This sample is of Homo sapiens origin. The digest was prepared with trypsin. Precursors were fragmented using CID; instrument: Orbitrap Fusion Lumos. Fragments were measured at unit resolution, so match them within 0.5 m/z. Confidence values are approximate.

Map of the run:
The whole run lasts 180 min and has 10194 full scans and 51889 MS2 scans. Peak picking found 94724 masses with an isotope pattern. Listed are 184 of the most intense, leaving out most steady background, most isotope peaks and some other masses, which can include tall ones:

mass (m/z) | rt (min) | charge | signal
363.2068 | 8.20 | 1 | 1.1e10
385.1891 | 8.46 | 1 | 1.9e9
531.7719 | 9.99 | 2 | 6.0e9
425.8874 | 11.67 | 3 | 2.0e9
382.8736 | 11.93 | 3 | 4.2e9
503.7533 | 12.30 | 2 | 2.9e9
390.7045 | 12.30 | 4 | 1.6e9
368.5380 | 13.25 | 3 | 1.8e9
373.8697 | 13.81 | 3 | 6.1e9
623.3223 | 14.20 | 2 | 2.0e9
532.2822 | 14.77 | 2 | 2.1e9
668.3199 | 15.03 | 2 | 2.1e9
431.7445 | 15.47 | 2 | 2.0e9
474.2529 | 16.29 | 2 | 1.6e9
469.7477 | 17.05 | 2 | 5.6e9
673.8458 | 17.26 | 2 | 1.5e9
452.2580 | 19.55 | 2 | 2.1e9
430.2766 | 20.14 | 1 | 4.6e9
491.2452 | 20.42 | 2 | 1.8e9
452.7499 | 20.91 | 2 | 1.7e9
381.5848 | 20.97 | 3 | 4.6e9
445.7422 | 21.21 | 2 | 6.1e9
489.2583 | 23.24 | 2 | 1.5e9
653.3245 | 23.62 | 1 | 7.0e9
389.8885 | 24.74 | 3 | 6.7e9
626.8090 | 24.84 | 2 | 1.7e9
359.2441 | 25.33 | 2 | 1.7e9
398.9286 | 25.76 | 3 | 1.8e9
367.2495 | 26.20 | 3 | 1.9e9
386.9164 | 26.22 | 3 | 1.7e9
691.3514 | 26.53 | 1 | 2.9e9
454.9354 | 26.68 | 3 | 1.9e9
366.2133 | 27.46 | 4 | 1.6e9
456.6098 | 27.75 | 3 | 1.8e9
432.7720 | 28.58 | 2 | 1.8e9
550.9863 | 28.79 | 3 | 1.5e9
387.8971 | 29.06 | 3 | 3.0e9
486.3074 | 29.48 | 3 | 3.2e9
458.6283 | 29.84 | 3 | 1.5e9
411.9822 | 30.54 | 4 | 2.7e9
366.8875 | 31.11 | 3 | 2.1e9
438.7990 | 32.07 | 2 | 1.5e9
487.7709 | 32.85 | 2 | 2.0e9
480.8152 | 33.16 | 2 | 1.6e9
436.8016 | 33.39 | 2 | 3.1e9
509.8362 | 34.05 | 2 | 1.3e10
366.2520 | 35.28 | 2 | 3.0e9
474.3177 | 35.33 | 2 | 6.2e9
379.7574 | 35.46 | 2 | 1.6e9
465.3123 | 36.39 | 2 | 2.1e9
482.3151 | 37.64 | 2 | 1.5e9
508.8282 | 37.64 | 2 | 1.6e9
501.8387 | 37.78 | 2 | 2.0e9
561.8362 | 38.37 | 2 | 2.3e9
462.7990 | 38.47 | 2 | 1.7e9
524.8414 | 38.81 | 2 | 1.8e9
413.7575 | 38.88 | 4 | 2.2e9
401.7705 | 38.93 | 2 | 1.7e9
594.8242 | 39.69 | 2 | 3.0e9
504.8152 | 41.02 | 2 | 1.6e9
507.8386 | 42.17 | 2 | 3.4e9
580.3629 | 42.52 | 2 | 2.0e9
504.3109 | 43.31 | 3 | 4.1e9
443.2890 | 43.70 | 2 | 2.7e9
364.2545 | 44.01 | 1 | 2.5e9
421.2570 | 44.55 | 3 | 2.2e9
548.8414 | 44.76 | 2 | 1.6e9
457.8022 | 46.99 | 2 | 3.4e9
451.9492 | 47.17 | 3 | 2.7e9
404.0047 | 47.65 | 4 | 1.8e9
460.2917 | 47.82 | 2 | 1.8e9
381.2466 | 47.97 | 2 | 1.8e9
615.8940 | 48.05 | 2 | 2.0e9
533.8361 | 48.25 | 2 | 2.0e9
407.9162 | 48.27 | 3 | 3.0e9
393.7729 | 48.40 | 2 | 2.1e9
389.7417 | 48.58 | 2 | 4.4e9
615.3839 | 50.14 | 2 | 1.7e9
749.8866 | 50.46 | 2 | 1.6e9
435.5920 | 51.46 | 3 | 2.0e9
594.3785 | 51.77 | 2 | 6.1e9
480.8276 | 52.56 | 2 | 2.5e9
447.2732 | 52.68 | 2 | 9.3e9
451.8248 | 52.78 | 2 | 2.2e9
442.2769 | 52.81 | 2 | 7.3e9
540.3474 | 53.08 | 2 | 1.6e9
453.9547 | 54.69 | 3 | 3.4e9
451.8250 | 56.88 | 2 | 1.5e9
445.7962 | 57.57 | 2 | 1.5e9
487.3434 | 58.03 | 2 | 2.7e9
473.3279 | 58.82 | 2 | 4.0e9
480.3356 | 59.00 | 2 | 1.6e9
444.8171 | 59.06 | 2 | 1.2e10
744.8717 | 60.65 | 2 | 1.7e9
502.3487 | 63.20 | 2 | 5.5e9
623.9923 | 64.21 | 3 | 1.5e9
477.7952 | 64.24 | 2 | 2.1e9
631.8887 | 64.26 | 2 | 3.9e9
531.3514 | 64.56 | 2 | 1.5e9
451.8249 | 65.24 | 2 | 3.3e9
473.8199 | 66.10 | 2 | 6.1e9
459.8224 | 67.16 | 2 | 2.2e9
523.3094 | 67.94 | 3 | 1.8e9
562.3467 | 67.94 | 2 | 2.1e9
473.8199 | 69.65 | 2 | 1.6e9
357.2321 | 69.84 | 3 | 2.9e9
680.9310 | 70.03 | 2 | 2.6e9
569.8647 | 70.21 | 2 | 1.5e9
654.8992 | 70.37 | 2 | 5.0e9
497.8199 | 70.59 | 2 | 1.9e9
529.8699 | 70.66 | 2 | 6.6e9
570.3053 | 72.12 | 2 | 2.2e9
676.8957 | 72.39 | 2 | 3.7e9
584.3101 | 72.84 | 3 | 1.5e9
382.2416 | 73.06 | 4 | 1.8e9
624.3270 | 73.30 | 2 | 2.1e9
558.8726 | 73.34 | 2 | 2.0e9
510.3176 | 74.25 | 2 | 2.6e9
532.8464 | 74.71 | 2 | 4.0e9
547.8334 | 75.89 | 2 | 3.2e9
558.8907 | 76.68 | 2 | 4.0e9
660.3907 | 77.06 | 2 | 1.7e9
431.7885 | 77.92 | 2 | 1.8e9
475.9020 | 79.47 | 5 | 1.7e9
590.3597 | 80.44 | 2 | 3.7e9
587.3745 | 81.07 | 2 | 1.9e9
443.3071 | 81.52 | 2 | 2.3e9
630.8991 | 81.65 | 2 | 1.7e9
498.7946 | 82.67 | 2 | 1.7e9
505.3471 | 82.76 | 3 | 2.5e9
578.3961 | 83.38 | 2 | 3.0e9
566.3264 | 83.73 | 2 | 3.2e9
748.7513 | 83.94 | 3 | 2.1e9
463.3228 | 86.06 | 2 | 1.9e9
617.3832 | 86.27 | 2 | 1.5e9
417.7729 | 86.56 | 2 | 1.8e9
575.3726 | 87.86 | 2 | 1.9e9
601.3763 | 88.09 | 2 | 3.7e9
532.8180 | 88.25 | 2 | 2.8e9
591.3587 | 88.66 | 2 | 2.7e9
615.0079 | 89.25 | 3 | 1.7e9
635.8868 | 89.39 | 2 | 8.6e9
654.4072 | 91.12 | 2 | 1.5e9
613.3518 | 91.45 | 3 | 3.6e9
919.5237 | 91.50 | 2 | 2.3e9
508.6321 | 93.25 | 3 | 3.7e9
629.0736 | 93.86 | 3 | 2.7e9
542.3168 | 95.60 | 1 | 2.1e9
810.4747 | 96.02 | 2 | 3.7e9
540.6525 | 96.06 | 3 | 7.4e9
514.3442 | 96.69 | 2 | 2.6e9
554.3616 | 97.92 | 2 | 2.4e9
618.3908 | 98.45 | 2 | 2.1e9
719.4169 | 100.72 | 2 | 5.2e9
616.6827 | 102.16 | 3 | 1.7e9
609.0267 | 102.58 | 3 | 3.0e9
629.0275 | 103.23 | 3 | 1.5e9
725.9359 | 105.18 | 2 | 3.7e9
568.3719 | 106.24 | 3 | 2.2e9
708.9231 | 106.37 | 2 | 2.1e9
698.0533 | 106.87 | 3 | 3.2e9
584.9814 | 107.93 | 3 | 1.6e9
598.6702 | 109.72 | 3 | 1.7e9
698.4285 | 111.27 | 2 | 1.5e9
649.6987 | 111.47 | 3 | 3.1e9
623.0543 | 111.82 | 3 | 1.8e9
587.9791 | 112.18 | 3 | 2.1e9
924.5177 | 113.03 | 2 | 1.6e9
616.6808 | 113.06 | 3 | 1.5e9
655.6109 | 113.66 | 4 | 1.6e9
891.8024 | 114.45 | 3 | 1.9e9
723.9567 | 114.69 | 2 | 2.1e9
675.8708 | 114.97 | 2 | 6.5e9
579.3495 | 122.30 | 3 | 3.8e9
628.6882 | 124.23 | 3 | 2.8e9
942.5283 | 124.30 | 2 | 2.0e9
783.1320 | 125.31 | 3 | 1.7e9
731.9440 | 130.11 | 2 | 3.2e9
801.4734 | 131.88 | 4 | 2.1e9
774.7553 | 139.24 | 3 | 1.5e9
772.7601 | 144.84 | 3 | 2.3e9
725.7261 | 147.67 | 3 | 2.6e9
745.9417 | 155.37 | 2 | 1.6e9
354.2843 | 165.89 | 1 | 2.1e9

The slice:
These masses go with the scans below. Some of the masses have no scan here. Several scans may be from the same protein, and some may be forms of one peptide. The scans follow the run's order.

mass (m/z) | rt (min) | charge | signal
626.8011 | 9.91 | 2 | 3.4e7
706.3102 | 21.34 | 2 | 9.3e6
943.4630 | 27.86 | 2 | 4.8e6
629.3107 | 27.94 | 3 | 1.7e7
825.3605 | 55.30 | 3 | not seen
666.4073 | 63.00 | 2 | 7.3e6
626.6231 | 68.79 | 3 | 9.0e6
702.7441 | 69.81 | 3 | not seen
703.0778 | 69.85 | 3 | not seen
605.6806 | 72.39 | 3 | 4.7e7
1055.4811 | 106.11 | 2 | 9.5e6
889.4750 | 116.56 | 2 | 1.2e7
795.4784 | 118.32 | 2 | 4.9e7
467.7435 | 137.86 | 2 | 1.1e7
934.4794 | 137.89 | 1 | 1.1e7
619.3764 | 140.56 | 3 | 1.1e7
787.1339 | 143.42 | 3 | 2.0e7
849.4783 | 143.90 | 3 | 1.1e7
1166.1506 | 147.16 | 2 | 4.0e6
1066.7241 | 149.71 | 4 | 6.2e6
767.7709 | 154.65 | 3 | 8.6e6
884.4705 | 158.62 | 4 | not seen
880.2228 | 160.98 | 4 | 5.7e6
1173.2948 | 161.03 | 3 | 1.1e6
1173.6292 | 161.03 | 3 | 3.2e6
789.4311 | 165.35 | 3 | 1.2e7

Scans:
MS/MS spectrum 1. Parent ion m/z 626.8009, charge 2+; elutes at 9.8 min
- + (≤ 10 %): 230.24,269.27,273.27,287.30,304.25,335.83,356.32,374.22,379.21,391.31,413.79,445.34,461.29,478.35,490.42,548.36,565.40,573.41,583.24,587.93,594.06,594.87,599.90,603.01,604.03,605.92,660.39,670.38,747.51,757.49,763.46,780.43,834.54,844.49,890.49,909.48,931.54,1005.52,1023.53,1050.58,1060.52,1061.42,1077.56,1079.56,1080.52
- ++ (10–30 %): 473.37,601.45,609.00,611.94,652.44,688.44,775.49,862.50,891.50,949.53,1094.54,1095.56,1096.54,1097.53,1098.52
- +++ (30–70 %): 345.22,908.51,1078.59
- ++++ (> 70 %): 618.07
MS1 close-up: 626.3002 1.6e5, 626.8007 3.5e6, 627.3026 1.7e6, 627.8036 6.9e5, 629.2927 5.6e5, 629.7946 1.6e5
Matched peaks: y2-NH3 = 287.30, y2 = 304.25, b1 = 345.22, y3-NH3 = 374.22, y3 = 391.31, a2 = 445.34, y4-NH3 = 461.29, b2 = 473.37, y4 = 478.35, y5-NH3 = 548.36, y5 = 565.40, a3 = 573.41, b3 = 601.45, prec-H2O^2+ = 618.07, y6 = 652.44, b4-H2O = 670.38, b4 = 688.44, a5 = 747.51, b5-H2O = 757.49, y7-NH3 = 763.46, b5 = 775.49, y7 = 780.43, a6 = 834.54, b6-H2O = 844.49, b6 = 862.50, y8-H2O = 890.49, y8-NH3 = 891.50, y8 = 908.51, y8 iso1 = 909.48, b7-H2O = 931.54, b7 = 949.53, a8 = 1050.58, b8-H2O = 1060.52, b8-H2O iso1 = 1061.42, b8 = 1078.59, b8 iso1 = 1079.56
Proposed peptide: [+229.1629]-DQQSSSSER [confident]

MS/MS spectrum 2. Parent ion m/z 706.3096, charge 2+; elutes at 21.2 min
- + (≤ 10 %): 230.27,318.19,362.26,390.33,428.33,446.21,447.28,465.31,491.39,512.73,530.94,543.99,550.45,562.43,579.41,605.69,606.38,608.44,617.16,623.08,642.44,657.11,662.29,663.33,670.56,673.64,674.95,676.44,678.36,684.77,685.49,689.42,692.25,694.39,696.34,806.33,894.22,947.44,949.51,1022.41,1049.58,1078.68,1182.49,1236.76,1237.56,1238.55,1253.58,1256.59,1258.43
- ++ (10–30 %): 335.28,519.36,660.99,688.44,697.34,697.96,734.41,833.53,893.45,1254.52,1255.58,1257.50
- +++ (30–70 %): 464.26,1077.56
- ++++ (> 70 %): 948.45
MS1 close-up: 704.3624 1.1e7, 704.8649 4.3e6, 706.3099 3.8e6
Matched peaks: y2-NH3 = 318.19, y2 = 335.28, a1 = 362.26, b1 = 390.33, y3-H2O = 446.21, y3 = 464.26, y3 iso1 = 465.31, a2 = 491.39, b2 = 519.36, y4 = 579.41, b3 = 606.38, y5 = 678.36, prec-H2O^2+ = 697.34, b4 = 734.41, y6 = 806.33, b5 = 833.53, y7 = 893.45, b6 = 948.45, b6 iso1 = 949.51, y8 = 1022.41, b7 = 1077.56, b7 iso1 = 1078.68, b8 = 1237.56, b8 iso1 = 1238.55
Proposed peptide: [+229.1629]-C[+57.0215]ESQVDEC[+57.0215]R [confident]

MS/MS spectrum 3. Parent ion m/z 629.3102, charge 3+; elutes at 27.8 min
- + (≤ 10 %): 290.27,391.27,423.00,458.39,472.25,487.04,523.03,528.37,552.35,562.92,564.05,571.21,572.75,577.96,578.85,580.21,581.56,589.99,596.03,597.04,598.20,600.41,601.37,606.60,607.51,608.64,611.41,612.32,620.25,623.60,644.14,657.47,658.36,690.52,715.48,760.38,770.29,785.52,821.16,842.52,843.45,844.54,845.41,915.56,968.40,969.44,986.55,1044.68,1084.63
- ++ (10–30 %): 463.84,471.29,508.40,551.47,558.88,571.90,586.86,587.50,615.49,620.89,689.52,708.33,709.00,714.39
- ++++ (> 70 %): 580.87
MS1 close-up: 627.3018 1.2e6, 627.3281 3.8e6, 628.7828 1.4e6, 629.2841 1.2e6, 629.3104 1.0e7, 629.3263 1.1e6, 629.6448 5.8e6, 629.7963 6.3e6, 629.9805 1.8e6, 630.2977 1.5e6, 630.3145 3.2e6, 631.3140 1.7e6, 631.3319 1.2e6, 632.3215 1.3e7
Matched peaks: y5 = 471.29, y5 iso1 = 472.25, b9^2+ = 523.03, b10^2+ = 551.47, y6 = 600.41, y6 iso1 = 601.37, b12^2+ = 615.49, y7 = 657.47, b14^2+ = 708.33, y8 = 714.39, y9 = 785.52, b17^2+ = 821.16, y10 = 842.52, y10 iso1 = 843.45, b7 = 844.54, b7 iso1 = 845.41, b8 = 915.56, b9 = 1044.68, b10-NH3 = 1084.63
Proposed peptide: [+229.1629]-TAGGQAEAEGAGGEPGAAR [probable]

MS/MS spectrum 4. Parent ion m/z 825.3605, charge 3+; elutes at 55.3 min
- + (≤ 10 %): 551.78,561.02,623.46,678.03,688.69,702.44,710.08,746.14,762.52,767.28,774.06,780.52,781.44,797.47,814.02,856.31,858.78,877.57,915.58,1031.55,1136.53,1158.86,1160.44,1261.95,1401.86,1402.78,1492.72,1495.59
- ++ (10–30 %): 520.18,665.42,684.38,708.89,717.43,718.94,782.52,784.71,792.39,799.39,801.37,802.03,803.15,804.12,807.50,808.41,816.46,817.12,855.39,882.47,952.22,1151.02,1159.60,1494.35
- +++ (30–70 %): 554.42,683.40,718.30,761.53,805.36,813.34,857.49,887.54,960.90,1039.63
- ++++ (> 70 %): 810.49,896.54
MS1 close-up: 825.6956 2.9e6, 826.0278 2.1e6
Matched peaks: y10-H2O^2+ = 551.78, y5 = 554.42, y10^2+ = 561.02, y6-H2O = 665.42, b9^2+ = 678.03, y6 = 683.40, y6 iso1 = 684.38, y13^2+ = 718.30, b4 = 761.53, b4 iso1 = 762.52, b11^2+ = 799.39, y15^2+ = 857.49, y8 = 877.57, b13-H2O^2+ = 887.54, b13^2+ = 896.54, b14-H2O^2+ = 952.22, b14^2+ = 960.90, b6 = 1039.63
Proposed peptide: [+229.1629]-MREDYDSVEQDGDEPGPQR, carrying a sodium ion in place of a proton (+21.982 Da) at an undetermined site [possible]

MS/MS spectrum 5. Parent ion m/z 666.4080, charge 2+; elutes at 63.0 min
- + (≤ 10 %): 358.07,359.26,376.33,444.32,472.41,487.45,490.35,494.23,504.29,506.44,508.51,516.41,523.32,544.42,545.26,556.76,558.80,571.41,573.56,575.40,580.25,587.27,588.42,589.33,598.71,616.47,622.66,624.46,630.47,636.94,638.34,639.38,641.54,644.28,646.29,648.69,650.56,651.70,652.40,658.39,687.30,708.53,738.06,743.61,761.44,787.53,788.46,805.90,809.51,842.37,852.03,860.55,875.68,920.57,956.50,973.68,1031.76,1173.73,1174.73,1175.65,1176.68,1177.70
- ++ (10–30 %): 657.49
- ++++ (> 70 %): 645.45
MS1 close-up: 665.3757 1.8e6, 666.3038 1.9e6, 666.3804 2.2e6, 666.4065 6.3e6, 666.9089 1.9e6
Matched peaks: y1 = 376.33, b2 = 472.41, y2 = 523.32, b3 = 571.41, y3 = 624.46, prec-H2O^2+ = 657.49, b4 = 708.53, y4 = 761.44, y5 = 860.55, b6 = 956.50, y6 = 973.68
Proposed peptide: [+229.1629]-EIVHTFK[+229.1629] [confident]

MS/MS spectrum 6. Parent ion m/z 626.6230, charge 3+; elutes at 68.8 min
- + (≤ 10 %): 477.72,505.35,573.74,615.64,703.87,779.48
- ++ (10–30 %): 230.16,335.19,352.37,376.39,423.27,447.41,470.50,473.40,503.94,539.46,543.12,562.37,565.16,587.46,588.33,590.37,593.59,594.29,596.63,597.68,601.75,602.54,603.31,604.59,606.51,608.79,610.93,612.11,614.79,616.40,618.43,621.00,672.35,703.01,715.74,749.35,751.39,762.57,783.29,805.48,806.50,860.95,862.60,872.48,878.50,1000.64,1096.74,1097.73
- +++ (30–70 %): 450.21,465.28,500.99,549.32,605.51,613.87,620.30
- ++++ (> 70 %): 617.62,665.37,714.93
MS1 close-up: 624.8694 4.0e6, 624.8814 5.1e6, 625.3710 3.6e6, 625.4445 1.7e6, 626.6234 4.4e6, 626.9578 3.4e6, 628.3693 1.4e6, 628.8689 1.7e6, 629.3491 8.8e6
Matched peaks: y2 = 335.19, y3 = 450.21, b7^2+ = 465.28, b8^2+ = 500.99, y9^2+ = 503.94, y4 = 549.32, b3 = 587.46, y5 = 620.30, b11^2+ = 665.37, b12^2+ = 714.93, y6 = 749.35, b6 = 872.48, y7 = 878.50
Proposed peptide: [+229.1629]-VEEPGMGAEEAVDC[+57.0215]R [confident]

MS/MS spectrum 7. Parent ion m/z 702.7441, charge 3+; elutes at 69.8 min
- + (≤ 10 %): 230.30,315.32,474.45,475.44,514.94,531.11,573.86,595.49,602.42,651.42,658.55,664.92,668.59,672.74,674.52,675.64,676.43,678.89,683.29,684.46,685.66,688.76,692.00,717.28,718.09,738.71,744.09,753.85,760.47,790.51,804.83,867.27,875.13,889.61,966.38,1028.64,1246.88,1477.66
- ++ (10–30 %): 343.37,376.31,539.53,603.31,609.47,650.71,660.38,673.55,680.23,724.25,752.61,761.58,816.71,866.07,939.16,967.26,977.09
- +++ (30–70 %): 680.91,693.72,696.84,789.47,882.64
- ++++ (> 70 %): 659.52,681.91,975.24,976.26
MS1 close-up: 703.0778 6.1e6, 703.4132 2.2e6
Matched peaks: a1 = 315.32, b1 = 343.37, y1 = 376.31, b2 = 474.45, y2 = 475.44, b6^2+ = 573.86, b3 or y3 = 603.31, b7^2+ = 609.47, y8-H2O^2+ = 650.71, y8^2+ = 659.52, b8^2+ = 673.55, prec-H2O^3+ = 696.84, y9^2+ = 717.28, b9^2+ = 724.25, b10^2+ or y10^2+ = 752.61, y5 = 761.58, b5 = 789.47, b5 iso1 = 790.51, b11^2+ = 816.71, b12^2+ = 866.07, y12^2+ = 882.64, y6 = 889.61
Proposed peptide: [+229.1629]-LMEADK[+229.1629]AQTGQVK[+229.1629] [confident]

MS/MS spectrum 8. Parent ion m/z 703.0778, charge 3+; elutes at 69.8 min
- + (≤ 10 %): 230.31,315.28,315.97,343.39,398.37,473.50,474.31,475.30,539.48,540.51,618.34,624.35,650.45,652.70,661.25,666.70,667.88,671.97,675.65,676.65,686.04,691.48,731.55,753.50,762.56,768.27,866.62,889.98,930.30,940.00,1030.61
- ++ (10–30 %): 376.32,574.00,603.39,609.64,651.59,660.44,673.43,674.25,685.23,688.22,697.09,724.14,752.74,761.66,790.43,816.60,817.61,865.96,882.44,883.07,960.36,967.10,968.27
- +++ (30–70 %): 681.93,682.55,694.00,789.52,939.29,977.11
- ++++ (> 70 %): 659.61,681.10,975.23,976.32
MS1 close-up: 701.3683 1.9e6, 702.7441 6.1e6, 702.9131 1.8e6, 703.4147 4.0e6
Matched peaks: a1 = 315.28, b1 = 343.39, y1 = 376.32, b2 = 474.31, y2 = 475.30, b6^2+ = 574.00, b3 or y3 = 603.39, b7^2+ = 609.64, y8-H2O^2+ = 650.45, y8^2+ = 659.61, y4 = 660.44, y4 iso1 = 661.25, b8^2+ = 673.43, prec-H2O^3+ = 697.09, b9^2+ = 724.14, y10^2+ or b10^2+ = 752.74, y5 = 761.66, b5 = 789.52, b5 iso1 = 790.43, b11^2+ = 816.60, b12^2+ = 865.96, y12^2+ = 882.44
Proposed peptide: [+229.1629]-LMEADK[+229.1629]AQTGQVK[+229.1629] isolated at M+1 [confident]

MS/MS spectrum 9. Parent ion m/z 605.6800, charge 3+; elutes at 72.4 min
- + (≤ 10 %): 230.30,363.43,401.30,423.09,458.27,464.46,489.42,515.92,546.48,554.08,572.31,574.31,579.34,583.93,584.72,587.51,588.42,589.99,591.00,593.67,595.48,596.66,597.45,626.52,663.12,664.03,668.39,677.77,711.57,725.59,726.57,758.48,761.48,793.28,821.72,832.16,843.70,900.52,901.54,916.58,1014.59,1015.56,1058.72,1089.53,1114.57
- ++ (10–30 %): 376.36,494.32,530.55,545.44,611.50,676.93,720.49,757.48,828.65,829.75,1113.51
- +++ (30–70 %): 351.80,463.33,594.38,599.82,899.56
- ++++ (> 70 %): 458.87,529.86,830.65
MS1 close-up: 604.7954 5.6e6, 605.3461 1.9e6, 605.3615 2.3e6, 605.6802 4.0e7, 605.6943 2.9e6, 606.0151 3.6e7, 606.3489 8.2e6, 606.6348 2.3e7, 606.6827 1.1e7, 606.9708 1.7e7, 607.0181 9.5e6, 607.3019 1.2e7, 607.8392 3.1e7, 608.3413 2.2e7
Matched peaks: b2^2+ = 351.80, y1 = 376.36, b3^2+ = 401.30, b4^2+ = 458.87, y2 = 463.33, y2 iso1 = 464.46, b5^2+ = 494.32, b6^2+ = 529.86, b1 = 587.51, b1 iso1 = 588.42, y3 = 594.38, y3 iso1 = 595.48, prec-H2O^3+ = 599.82, b7^2+ = 611.50, b8^2+ = 676.93, b9^2+ = 720.49, y4 = 757.48, y4 iso1 = 758.48, y5 = 828.65, y6 = 899.56, y6 iso1 = 900.52, b4 = 916.58, y7 = 1014.59, y7 iso1 = 1015.56, b6 = 1058.72, y8 = 1113.51, y8 iso1 = 1114.57
Proposed peptide: [+229.1629]-K[+229.1629]DVDAAYMSK[+229.1629] [confident]

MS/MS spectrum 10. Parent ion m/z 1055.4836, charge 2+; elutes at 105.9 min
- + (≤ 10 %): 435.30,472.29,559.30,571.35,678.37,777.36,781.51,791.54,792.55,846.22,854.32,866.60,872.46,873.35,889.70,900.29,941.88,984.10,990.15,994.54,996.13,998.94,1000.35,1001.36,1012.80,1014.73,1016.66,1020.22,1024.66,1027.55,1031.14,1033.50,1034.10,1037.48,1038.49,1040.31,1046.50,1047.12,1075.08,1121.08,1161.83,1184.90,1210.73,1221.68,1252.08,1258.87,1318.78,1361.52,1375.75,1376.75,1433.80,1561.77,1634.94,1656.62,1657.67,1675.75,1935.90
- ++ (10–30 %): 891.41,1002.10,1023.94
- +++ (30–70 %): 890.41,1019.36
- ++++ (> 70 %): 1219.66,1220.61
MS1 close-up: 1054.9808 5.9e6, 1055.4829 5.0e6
Matched peaks: -
Proposed peptide: unknown

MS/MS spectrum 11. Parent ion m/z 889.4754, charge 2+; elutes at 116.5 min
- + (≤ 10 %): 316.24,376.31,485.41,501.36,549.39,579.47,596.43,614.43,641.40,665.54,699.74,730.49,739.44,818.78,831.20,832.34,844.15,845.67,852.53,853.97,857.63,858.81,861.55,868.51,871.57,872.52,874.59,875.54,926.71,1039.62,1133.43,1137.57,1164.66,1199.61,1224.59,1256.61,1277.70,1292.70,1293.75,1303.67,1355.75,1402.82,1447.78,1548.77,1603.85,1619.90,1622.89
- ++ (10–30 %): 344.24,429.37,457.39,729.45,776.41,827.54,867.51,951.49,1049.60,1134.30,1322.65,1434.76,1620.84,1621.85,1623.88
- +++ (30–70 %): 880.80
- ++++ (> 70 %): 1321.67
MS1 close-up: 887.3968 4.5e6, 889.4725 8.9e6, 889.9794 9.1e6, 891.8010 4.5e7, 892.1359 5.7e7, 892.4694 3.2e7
Matched peaks: a1 = 316.24, b1 = 344.24, a2 = 429.37, b2 = 457.39, y5 = 579.47, b4 = 641.40, y6 = 739.44, b6 = 827.54, y7 = 852.53, prec-H2O^2+ = 880.80, y8 = 951.49, b8 = 1039.62, y10 = 1137.57, b9 = 1199.61, y11 = 1224.59, b10 = 1256.61, y12-H2O = 1303.67, y12 = 1321.67, y12 iso1 = 1322.65, b11 = 1355.75, y13 = 1434.76, b13 = 1603.85
Proposed peptide: [+229.1629]-NLPSGEVLC[+57.0215]GVFTR [confident]

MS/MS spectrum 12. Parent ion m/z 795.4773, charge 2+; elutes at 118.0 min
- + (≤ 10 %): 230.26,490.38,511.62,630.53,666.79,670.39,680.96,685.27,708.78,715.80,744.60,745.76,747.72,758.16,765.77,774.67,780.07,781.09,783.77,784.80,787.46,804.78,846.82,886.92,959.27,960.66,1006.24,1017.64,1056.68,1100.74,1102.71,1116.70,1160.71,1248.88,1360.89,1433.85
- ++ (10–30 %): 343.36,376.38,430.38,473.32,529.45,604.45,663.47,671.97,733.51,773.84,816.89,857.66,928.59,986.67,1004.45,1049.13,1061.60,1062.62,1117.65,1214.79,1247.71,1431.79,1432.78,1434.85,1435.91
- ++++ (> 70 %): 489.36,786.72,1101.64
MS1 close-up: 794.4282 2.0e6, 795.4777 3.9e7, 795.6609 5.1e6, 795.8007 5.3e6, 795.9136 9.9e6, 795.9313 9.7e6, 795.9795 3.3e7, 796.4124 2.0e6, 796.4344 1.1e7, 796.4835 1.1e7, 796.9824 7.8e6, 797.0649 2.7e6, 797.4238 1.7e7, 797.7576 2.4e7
Matched peaks: b1 = 343.36, y1 = 376.38, b2 = 430.38, y2 = 489.36, y2 iso1 = 490.38, b3 = 529.45, y3 = 604.45, b4 = 630.53, y4 = 733.51, b5 = 744.60, prec-H2O^2+ = 786.72, b6 = 857.66, y6 = 960.66, b7 = 986.67, y7 = 1061.60, y7 iso1 = 1062.62, b8 = 1101.64, b8 iso1 = 1102.71, y8 = 1160.71, b9 = 1214.79, y9 = 1247.71, y9 iso1 = 1248.88
Proposed peptide: [+229.1629]-LSVTNLEDLK[+229.1629] [confident]

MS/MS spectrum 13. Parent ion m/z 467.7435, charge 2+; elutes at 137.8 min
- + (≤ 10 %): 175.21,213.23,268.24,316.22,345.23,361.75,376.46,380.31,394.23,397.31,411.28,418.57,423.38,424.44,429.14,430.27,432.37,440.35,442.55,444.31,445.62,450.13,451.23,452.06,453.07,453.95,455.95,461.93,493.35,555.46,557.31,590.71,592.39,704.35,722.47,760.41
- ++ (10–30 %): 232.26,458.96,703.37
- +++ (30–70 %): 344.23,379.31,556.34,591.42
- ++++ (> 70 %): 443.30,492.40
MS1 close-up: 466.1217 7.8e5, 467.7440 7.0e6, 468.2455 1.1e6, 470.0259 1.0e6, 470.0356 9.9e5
Matched peaks: b2 = 213.23, y2 = 232.26, a3 = 316.22, b3 = 344.23, y6^2+ = 361.75, y3 = 379.31, y3 iso1 = 380.31, b4 = 443.30, b4 iso1 = 444.31, prec-H2O^2+ = 458.96, y4 = 492.40, y4 iso1 = 493.35, b5 = 556.34, b5 iso1 = 557.31, y5 = 591.42, y5 iso1 = 592.39, b6 = 703.37, b6 iso1 = 704.35, y6 = 722.47, b7 = 760.41
Proposed peptide: [+42.0106]-P[+15.9949]GMVLFGR [probable] / [+42.0106]-PGM[+15.9949]VLFGR [unlikely]
Positional isomers that this scan does not fully resolve.

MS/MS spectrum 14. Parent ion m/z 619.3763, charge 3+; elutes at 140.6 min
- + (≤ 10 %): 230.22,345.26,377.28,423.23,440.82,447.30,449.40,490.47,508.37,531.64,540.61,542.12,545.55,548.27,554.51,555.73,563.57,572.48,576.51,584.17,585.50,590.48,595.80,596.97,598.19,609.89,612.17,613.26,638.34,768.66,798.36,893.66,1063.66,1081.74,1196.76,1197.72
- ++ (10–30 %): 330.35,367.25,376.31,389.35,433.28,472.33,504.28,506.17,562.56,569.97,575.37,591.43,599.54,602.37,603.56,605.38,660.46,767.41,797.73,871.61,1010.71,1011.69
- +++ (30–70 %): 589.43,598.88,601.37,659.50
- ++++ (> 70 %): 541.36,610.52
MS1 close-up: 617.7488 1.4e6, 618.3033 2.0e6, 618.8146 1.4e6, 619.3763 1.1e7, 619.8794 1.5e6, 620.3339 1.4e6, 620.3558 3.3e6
Matched peaks: y1 = 376.31, b2-H2O or y2-H2O = 472.33, b4^2+ = 506.17, y3-H2O = 585.50, b6^2+ = 598.88, b4 = 1010.71, b4 iso1 = 1011.69, b6 = 1196.76
Proposed peptide: [+229.1629]-FLYK[+229.1629]GEGLNK[+229.1629] [probable]

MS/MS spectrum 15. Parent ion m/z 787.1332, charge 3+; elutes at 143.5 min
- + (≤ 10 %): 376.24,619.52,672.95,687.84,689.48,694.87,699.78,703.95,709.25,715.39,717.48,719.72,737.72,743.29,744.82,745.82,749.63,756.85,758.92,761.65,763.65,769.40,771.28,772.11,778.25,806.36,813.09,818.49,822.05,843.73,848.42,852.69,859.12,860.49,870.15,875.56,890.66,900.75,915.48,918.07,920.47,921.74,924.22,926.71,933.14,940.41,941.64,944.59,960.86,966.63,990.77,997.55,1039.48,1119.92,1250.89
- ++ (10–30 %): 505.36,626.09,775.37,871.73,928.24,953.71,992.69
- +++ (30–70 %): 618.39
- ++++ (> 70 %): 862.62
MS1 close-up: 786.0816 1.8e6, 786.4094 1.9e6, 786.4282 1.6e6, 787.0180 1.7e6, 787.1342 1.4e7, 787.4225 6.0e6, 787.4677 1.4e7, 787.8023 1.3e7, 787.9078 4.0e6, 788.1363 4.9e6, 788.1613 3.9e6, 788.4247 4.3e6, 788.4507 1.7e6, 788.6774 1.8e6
Matched peaks: y1 = 376.24, y2 = 505.36, y3 = 618.39, y3 iso1 = 619.52, b10^2+ = 626.09, y11^2+ = 703.95, y4 = 717.48, b13^2+ = 771.28, y5 = 818.49, b14^2+ = 822.05, b6 = 852.69, b15-H2O^2+ = 862.62, b15^2+ = 871.73, y6 = 875.56, b16^2+ = 928.24, y7-H2O = 944.59, b7 = 953.71, b17^2+ = 992.69, b10 = 1250.89
Proposed peptide: [+229.1629]-LLPLSVTPEAFSGTVIEK[+229.1629] [confident]

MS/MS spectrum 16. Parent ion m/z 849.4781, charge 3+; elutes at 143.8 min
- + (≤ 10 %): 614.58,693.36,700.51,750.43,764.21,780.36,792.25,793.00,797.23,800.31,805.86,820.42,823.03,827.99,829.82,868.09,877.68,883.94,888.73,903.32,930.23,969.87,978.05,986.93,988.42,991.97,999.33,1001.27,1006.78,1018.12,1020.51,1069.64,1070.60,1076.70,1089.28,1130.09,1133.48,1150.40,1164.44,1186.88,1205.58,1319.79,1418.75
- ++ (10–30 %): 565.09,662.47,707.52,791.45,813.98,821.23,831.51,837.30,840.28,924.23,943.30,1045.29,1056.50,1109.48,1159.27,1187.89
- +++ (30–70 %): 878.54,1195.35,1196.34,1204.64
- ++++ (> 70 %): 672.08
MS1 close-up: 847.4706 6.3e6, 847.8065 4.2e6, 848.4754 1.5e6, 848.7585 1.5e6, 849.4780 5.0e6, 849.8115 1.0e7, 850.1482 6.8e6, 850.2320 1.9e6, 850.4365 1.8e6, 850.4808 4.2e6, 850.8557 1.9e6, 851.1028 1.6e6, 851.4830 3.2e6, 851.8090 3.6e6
Matched peaks: b6^2+ = 565.09, b7^2+ = 614.58, y5 = 662.47, b8^2+ = 672.08, b4 = 700.51, b9^2+ = 707.52, b10^2+ = 764.21, y6 = 791.45, b11^2+ = 821.23, b12^2+ = 878.54, y13^2+ = 888.73, y14^2+ = 924.23, b13^2+ = 943.30, y15^2+ = 988.42, y8 = 1020.51, y16^2+ = 1045.29, b15^2+ = 1056.50, y17^2+ = 1109.48, b16^2+ = 1130.09, y9 = 1133.48, b17^2+ = 1186.88, y10 = 1204.64, y10 iso1 = 1205.58, y11 = 1319.79, y12 = 1418.75
Proposed peptide: [+229.1629]-VELEAK[+229.1629]VDALNDEINFLR [confident]

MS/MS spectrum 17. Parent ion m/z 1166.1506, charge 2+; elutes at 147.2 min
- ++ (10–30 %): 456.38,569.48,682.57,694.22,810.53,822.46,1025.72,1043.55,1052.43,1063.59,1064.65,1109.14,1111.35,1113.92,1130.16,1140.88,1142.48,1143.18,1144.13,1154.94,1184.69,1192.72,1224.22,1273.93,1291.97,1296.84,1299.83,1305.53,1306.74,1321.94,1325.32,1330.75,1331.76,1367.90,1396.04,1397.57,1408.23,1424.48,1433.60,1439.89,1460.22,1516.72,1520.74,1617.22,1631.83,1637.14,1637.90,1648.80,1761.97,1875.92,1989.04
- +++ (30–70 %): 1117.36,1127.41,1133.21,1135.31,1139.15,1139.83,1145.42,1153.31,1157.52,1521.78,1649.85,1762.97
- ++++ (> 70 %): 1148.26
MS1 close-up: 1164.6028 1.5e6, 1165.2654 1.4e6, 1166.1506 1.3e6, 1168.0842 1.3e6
Matched peaks: b2 = 456.38, b3 = 569.48, b4 = 682.57, b5 = 810.53, y6 = 822.46, b7 = 1025.72, y8 = 1063.59, y8 iso1 = 1064.65, prec-NH3^2+ = 1157.52, y9 = 1192.72, a10 = 1367.90, b10 = 1396.04, y12 = 1520.74, y13-NH3 = 1631.83, b12 = 1637.14, y13 = 1648.80, y13 iso1 = 1649.85, y14 = 1761.97
Proposed peptide: [+229.1629]-LLLLQSQLEQLQEENFR isolated at M+1 [probable]

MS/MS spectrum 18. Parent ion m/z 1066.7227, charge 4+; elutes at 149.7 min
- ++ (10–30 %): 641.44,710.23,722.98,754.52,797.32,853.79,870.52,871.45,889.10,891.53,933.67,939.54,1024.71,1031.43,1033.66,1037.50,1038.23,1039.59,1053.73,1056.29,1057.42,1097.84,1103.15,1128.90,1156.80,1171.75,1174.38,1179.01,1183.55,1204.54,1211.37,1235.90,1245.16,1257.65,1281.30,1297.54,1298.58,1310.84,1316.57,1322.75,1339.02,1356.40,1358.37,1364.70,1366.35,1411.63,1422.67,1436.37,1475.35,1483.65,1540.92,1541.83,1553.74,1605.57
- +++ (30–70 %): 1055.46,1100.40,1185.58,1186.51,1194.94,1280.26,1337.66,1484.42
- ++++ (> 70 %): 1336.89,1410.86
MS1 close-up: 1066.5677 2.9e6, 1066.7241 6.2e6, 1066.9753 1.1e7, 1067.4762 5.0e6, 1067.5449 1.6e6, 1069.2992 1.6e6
Matched peaks: b4 = 641.44, y6 = 710.23, y12^2+ = 722.98, b5 = 754.52, y20^3+ = 797.32, y7 = 870.52, y9-H2O = 1037.50, y9 = 1055.46, y9 iso1 = 1056.29, b18^2+ = 1103.15, b19^2+ = 1171.75, y10 = 1183.55, y20^2+ = 1194.94, y22^2+ = 1280.26, y11 = 1297.54, y11 iso1 = 1298.58, b22^2+ = 1336.89, b23^2+ = 1410.86, b24-H2O^2+ = 1475.35, b24^2+ = 1484.42, y26^2+ = 1553.74, b26^2+ = 1605.57
Proposed peptide: [+229.1629]-SPNIIMSDADMDWAVEQ[+0.9840]AHFALFFNQGQC[+57.0215]C[+57.0215]C[+57.0215]AGSR [likely] / [+229.1629]-SPNIIMSDADMDWAVEQAHFALFFNQGQC[+57.0215]C[+57.0215]C[+57.0215]AGSR isolated at M+1 [unlikely]
The extra dalton could be deamidation or an isotope peak.

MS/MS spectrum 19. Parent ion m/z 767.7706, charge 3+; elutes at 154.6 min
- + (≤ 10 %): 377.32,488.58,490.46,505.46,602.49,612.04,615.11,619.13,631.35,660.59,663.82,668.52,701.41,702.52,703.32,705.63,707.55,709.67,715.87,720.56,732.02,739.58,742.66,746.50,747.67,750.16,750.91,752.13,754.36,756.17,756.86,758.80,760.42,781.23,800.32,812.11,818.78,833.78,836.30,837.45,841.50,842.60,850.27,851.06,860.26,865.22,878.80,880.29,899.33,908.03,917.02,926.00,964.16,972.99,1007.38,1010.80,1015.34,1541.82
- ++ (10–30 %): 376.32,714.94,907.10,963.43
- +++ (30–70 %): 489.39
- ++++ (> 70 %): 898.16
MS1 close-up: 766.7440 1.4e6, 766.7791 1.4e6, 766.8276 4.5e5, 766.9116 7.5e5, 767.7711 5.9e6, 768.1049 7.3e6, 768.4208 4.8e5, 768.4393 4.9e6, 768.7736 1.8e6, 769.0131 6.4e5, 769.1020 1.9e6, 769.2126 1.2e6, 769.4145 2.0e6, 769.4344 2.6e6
Matched peaks: y1 = 376.32, y1 iso1 = 377.32, y2 = 489.39, y2 iso1 = 490.46, y3 = 602.49, y4 = 703.32, b9^2+ = 714.94, y5 = 760.42, b13-H2O^2+ = 898.16, b13^2+ = 907.10, b6 = 1015.34, b10 = 1541.82
Proposed peptide: [+229.1629]-ENLEWNWNLIGTILK[+229.1629] [confident]

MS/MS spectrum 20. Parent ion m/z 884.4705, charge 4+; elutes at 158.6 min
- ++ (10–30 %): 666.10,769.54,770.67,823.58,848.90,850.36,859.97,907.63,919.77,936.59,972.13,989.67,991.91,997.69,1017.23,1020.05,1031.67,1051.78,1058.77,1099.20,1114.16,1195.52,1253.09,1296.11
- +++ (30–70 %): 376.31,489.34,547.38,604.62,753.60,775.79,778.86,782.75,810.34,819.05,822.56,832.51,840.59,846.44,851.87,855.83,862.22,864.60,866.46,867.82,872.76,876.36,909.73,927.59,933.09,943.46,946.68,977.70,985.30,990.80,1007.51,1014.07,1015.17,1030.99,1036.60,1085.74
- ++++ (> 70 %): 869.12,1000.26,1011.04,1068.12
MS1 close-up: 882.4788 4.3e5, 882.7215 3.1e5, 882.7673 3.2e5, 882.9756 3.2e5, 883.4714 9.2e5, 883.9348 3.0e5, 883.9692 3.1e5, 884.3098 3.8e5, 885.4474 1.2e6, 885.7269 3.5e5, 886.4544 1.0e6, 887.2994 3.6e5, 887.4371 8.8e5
Matched peaks: y1 = 376.31, y3 = 604.62, b13^2+ = 822.56, y6 = 927.59, y15^2+ = 989.67, b7 = 1031.67, y21^2+ = 1296.11
Proposed peptide: [+229.1629]-M[+15.9949]VLQNLSPEADLSPENMITMFPLLVEK[+229.1629] isolated at M+1 [unlikely] / [+229.1629]-M[+15.9949]VLQNLSPEADLSPEN[+0.9840]MITMFPLLVEK[+229.1629] [unlikely]
The extra dalton could be deamidation or an isotope peak.

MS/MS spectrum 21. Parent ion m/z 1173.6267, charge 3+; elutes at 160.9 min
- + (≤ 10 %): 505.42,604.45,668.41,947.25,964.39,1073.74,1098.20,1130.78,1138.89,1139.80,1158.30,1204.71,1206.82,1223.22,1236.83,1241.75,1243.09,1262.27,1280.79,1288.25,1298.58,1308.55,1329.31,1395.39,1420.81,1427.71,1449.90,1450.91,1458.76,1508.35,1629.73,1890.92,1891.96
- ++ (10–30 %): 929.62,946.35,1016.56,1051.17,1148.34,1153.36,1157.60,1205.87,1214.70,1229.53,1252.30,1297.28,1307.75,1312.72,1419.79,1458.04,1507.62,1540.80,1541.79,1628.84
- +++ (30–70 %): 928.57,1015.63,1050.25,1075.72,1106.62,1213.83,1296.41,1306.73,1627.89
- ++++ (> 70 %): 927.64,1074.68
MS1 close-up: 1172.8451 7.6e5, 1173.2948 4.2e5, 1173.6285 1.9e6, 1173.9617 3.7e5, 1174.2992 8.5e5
Matched peaks: y2 = 505.42, y3 = 604.45, y6 = 927.64, y14^2+ = 946.35, b7 = 1015.63, b7 iso1 = 1016.56, b17^2+ = 1050.25, y7 = 1074.68, y7 iso1 = 1075.72, b18^2+ = 1106.62, b19-H2O^2+ = 1148.34, y8 = 1205.87, y8 iso1 = 1206.82, b20-H2O^2+ = 1213.83, b9 = 1241.75, y20^2+ = 1252.30, b21^2+ = 1296.41, y9 = 1306.73, y9 iso1 = 1307.75, b10 = 1312.72, y10 = 1419.79, y10 iso1 = 1420.81, b11 = 1427.71, b24^2+ = 1458.04, b25^2+ = 1507.62, b12 = 1540.80, b12 iso1 = 1541.79, b13 = 1627.89, b13 iso1 = 1628.84, y14 = 1890.92, y14 iso1 = 1891.96
Proposed peptide: [+229.1629]-MVLQNLSPEADLSPENMITMFPLLVEK[+229.1629] isolated at M+1 [possible] / [+229.1629]-MVLQNLSPEADLSPEN[+0.9840]MITMFPLLVEK[+229.1629] [unlikely]
The extra dalton could be deamidation or an isotope peak.

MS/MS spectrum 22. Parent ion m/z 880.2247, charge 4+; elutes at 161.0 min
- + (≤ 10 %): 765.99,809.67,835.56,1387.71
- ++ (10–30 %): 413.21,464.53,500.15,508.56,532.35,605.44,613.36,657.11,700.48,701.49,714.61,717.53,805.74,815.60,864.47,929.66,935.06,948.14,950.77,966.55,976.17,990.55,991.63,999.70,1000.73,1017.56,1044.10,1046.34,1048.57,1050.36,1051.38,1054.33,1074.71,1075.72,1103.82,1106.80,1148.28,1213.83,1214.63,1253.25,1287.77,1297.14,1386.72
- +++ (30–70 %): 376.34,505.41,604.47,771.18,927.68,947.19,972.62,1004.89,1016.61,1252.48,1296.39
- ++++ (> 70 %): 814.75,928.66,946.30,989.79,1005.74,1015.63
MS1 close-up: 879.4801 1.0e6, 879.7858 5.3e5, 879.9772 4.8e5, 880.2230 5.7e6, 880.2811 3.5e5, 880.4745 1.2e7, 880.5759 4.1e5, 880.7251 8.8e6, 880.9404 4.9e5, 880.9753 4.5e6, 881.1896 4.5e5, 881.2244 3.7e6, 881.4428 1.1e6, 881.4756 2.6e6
Matched peaks: y1 = 376.34, y6^2+ = 464.53, y2 = 505.41, y3 = 604.47, y3 iso1 = 605.44, y4-NH3 = 700.48, b4 = 701.49, y4 = 717.53, b12^2+ = 771.18, b13-H2O^2+ = 805.74, b13^2+ = 814.75, y6 = 927.68, b6 = 928.66, b6 iso1 = 929.66, y14^2+ = 946.30, y15^2+ = 989.79, b7 = 1015.63, b7 iso1 = 1016.61, y16^2+ = 1046.34, b17^2+ = 1050.36, y7 = 1074.71, y7 iso1 = 1075.72, y17^2+ = 1103.82, b18^2+ = 1106.80, b19-H2O^2+ = 1148.28, b20-H2O^2+ or a9 = 1213.83, y20^2+ = 1252.48, b21^2+ = 1296.39
Proposed peptide: [+229.1629]-MVLQNLSPEADLSPENMITMFPLLVEK[+229.1629] [confident]

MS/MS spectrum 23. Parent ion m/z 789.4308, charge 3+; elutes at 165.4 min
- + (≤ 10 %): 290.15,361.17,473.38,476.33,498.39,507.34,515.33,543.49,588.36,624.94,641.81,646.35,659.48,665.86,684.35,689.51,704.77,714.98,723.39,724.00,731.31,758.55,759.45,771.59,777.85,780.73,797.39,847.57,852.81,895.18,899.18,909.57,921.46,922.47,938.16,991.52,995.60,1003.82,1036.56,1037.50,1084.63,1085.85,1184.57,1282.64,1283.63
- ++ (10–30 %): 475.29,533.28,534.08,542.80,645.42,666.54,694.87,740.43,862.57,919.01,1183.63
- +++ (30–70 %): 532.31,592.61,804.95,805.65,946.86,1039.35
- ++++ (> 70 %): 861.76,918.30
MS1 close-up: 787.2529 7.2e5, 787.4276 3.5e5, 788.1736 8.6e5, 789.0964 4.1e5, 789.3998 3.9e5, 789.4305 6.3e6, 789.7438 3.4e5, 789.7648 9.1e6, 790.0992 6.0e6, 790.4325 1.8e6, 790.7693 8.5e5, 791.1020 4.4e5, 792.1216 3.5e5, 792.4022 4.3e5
Matched peaks: y2 = 290.15, y3 = 361.17, y4 = 475.29, y4 iso1 = 476.33, y5-NH3 = 515.33, y5 = 532.31, y5 iso1 = 533.28, b8^2+ = 542.80, a3 = 543.49, b9^2+ or y10^2+ = 592.61, y11^2+ = 641.81, y6 = 645.42, y6 iso1 = 646.35, b10^2+ = 665.86, b4 = 684.35, y7-H2O = 740.43, y7 = 758.55, b12^2+ = 804.95, b13^2+ = 861.76, b14^2+ = 918.30, y8 = 921.46, y8 iso1 = 922.47, b15^2+ = 946.86, b7-H2O = 995.60, y9 = 1036.56, y9 iso1 = 1037.50, b17^2+ = 1039.35, b8 = 1084.63, y10 = 1183.63, y10 iso1 = 1184.57, y11 = 1282.64, y11 iso1 = 1283.63
Proposed peptide: [+229.1629]-LLDIIDTAVFDYLIGNADR [confident]

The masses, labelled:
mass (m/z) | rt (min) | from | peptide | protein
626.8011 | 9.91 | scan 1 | [+229.1629]-DQQSSSSER | SRRM2
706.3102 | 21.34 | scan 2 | [+229.1629]-C[+57.0215]ESQVDEC[+57.0215]R | NOTCH3
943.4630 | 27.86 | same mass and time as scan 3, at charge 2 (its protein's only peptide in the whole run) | [+229.1629]-TAGGQAEAEGAGGEPGAAR | SLC35D2 (rests on one peptide)
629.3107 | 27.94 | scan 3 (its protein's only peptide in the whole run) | [+229.1629]-TAGGQAEAEGAGGEPGAAR | SLC35D2 (rests on one peptide)
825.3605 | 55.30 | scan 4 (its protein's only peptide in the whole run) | [+229.1629]-MREDYDSVEQDGDEPGPQR with a sodium ion in place of a proton (+21.982 Da) (unlocalised) (only a guess) | RBM8A, if the peptide is right (rests on one peptide)
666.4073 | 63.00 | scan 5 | [+229.1629]-EIVHTFK[+229.1629] | WDR36
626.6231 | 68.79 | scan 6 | [+229.1629]-VEEPGMGAEEAVDC[+57.0215]R | NOTCH3
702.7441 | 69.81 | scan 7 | [+229.1629]-LMEADK[+229.1629]AQTGQVK[+229.1629] | ABCC1
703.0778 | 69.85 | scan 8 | [+229.1629]-LMEADK[+229.1629]AQTGQVK[+229.1629] isolated at M+1 | ABCC1
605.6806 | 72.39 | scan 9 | [+229.1629]-K[+229.1629]DVDAAYMSK[+229.1629] | KRT7 (or a close relative)
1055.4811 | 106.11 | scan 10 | not assigned | -
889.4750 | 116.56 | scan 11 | [+229.1629]-NLPSGEVLC[+57.0215]GVFTR | DDX60
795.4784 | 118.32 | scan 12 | [+229.1629]-LSVTNLEDLK[+229.1629] | DAGLB
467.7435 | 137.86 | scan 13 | [+42.0106]-P[+15.9949]GMVLFGR (site uncertain) | DAGLB
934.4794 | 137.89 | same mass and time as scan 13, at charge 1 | [+42.0106]-P[+15.9949]GMVLFGR (site uncertain) | DAGLB
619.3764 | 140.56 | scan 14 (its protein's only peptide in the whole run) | [+229.1629]-FLYK[+229.1629]GEGLNK[+229.1629] | CYTH1 (or a close relative) (rests on one peptide)
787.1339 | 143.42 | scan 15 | [+229.1629]-LLPLSVTPEAFSGTVIEK[+229.1629] | URI1
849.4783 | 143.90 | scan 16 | [+229.1629]-VELEAK[+229.1629]VDALNDEINFLR | KRT7 (or a close relative)
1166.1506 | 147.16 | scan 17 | [+229.1629]-LLLLQSQLEQLQEENFR isolated at M+1 | HOOK2
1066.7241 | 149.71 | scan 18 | [+229.1629]-SPNIIMSDADMDWAVEQ[+0.9840]AHFALFFNQGQC[+57.0215]C[+57.0215]C[+57.0215]AGSR (uncertain) | ALDH2, if the peptide is right
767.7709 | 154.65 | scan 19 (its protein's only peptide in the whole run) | [+229.1629]-ENLEWNWNLIGTILK[+229.1629] | RICTOR (rests on one peptide)
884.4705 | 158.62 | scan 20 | [+229.1629]-M[+15.9949]VLQNLSPEADLSPENMITMFPLLVEK[+229.1629] isolated at M+1 (only a guess) | DDX60, if the peptide is right
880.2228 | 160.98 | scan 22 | [+229.1629]-MVLQNLSPEADLSPENMITMFPLLVEK[+229.1629] | DDX60
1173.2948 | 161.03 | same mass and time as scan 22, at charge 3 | [+229.1629]-MVLQNLSPEADLSPENMITMFPLLVEK[+229.1629] | DDX60
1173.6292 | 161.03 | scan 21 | [+229.1629]-MVLQNLSPEADLSPENMITMFPLLVEK[+229.1629] isolated at M+1 (uncertain) | DDX60, if the peptide is right
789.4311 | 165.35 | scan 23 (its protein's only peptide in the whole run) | [+229.1629]-LLDIIDTAVFDYLIGNADR | FAM20B (rests on one peptide)

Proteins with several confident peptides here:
- Scans 2 and 6: 2 peptides of Neurogenic locus notch homolog protein 3 (NOTCH3, Q9UM47). These scans cover residues 579-587 and 1734-1748 of its 2321 residues.
- Scans 9 and 16: 2 peptides of Keratin, type II cytoskeletal 7 (KRT7, P08729). These scans cover residues 199-226 of its 469 residues.
- Scans 11 and 22: 2 peptides of Probable ATP-dependent RNA helicase DDX60 (DDX60, Q8IY21). These scans cover residues 835-848 and 1094-1120 of its 1712 residues. Scans 20 and 21 may belong here too.
- Scans 12 and 13: 2 peptides of Diacylglycerol lipase-beta (DAGLB, Q8NCG7). These scans cover residues 2-9 and 500-509 of its 672 residues.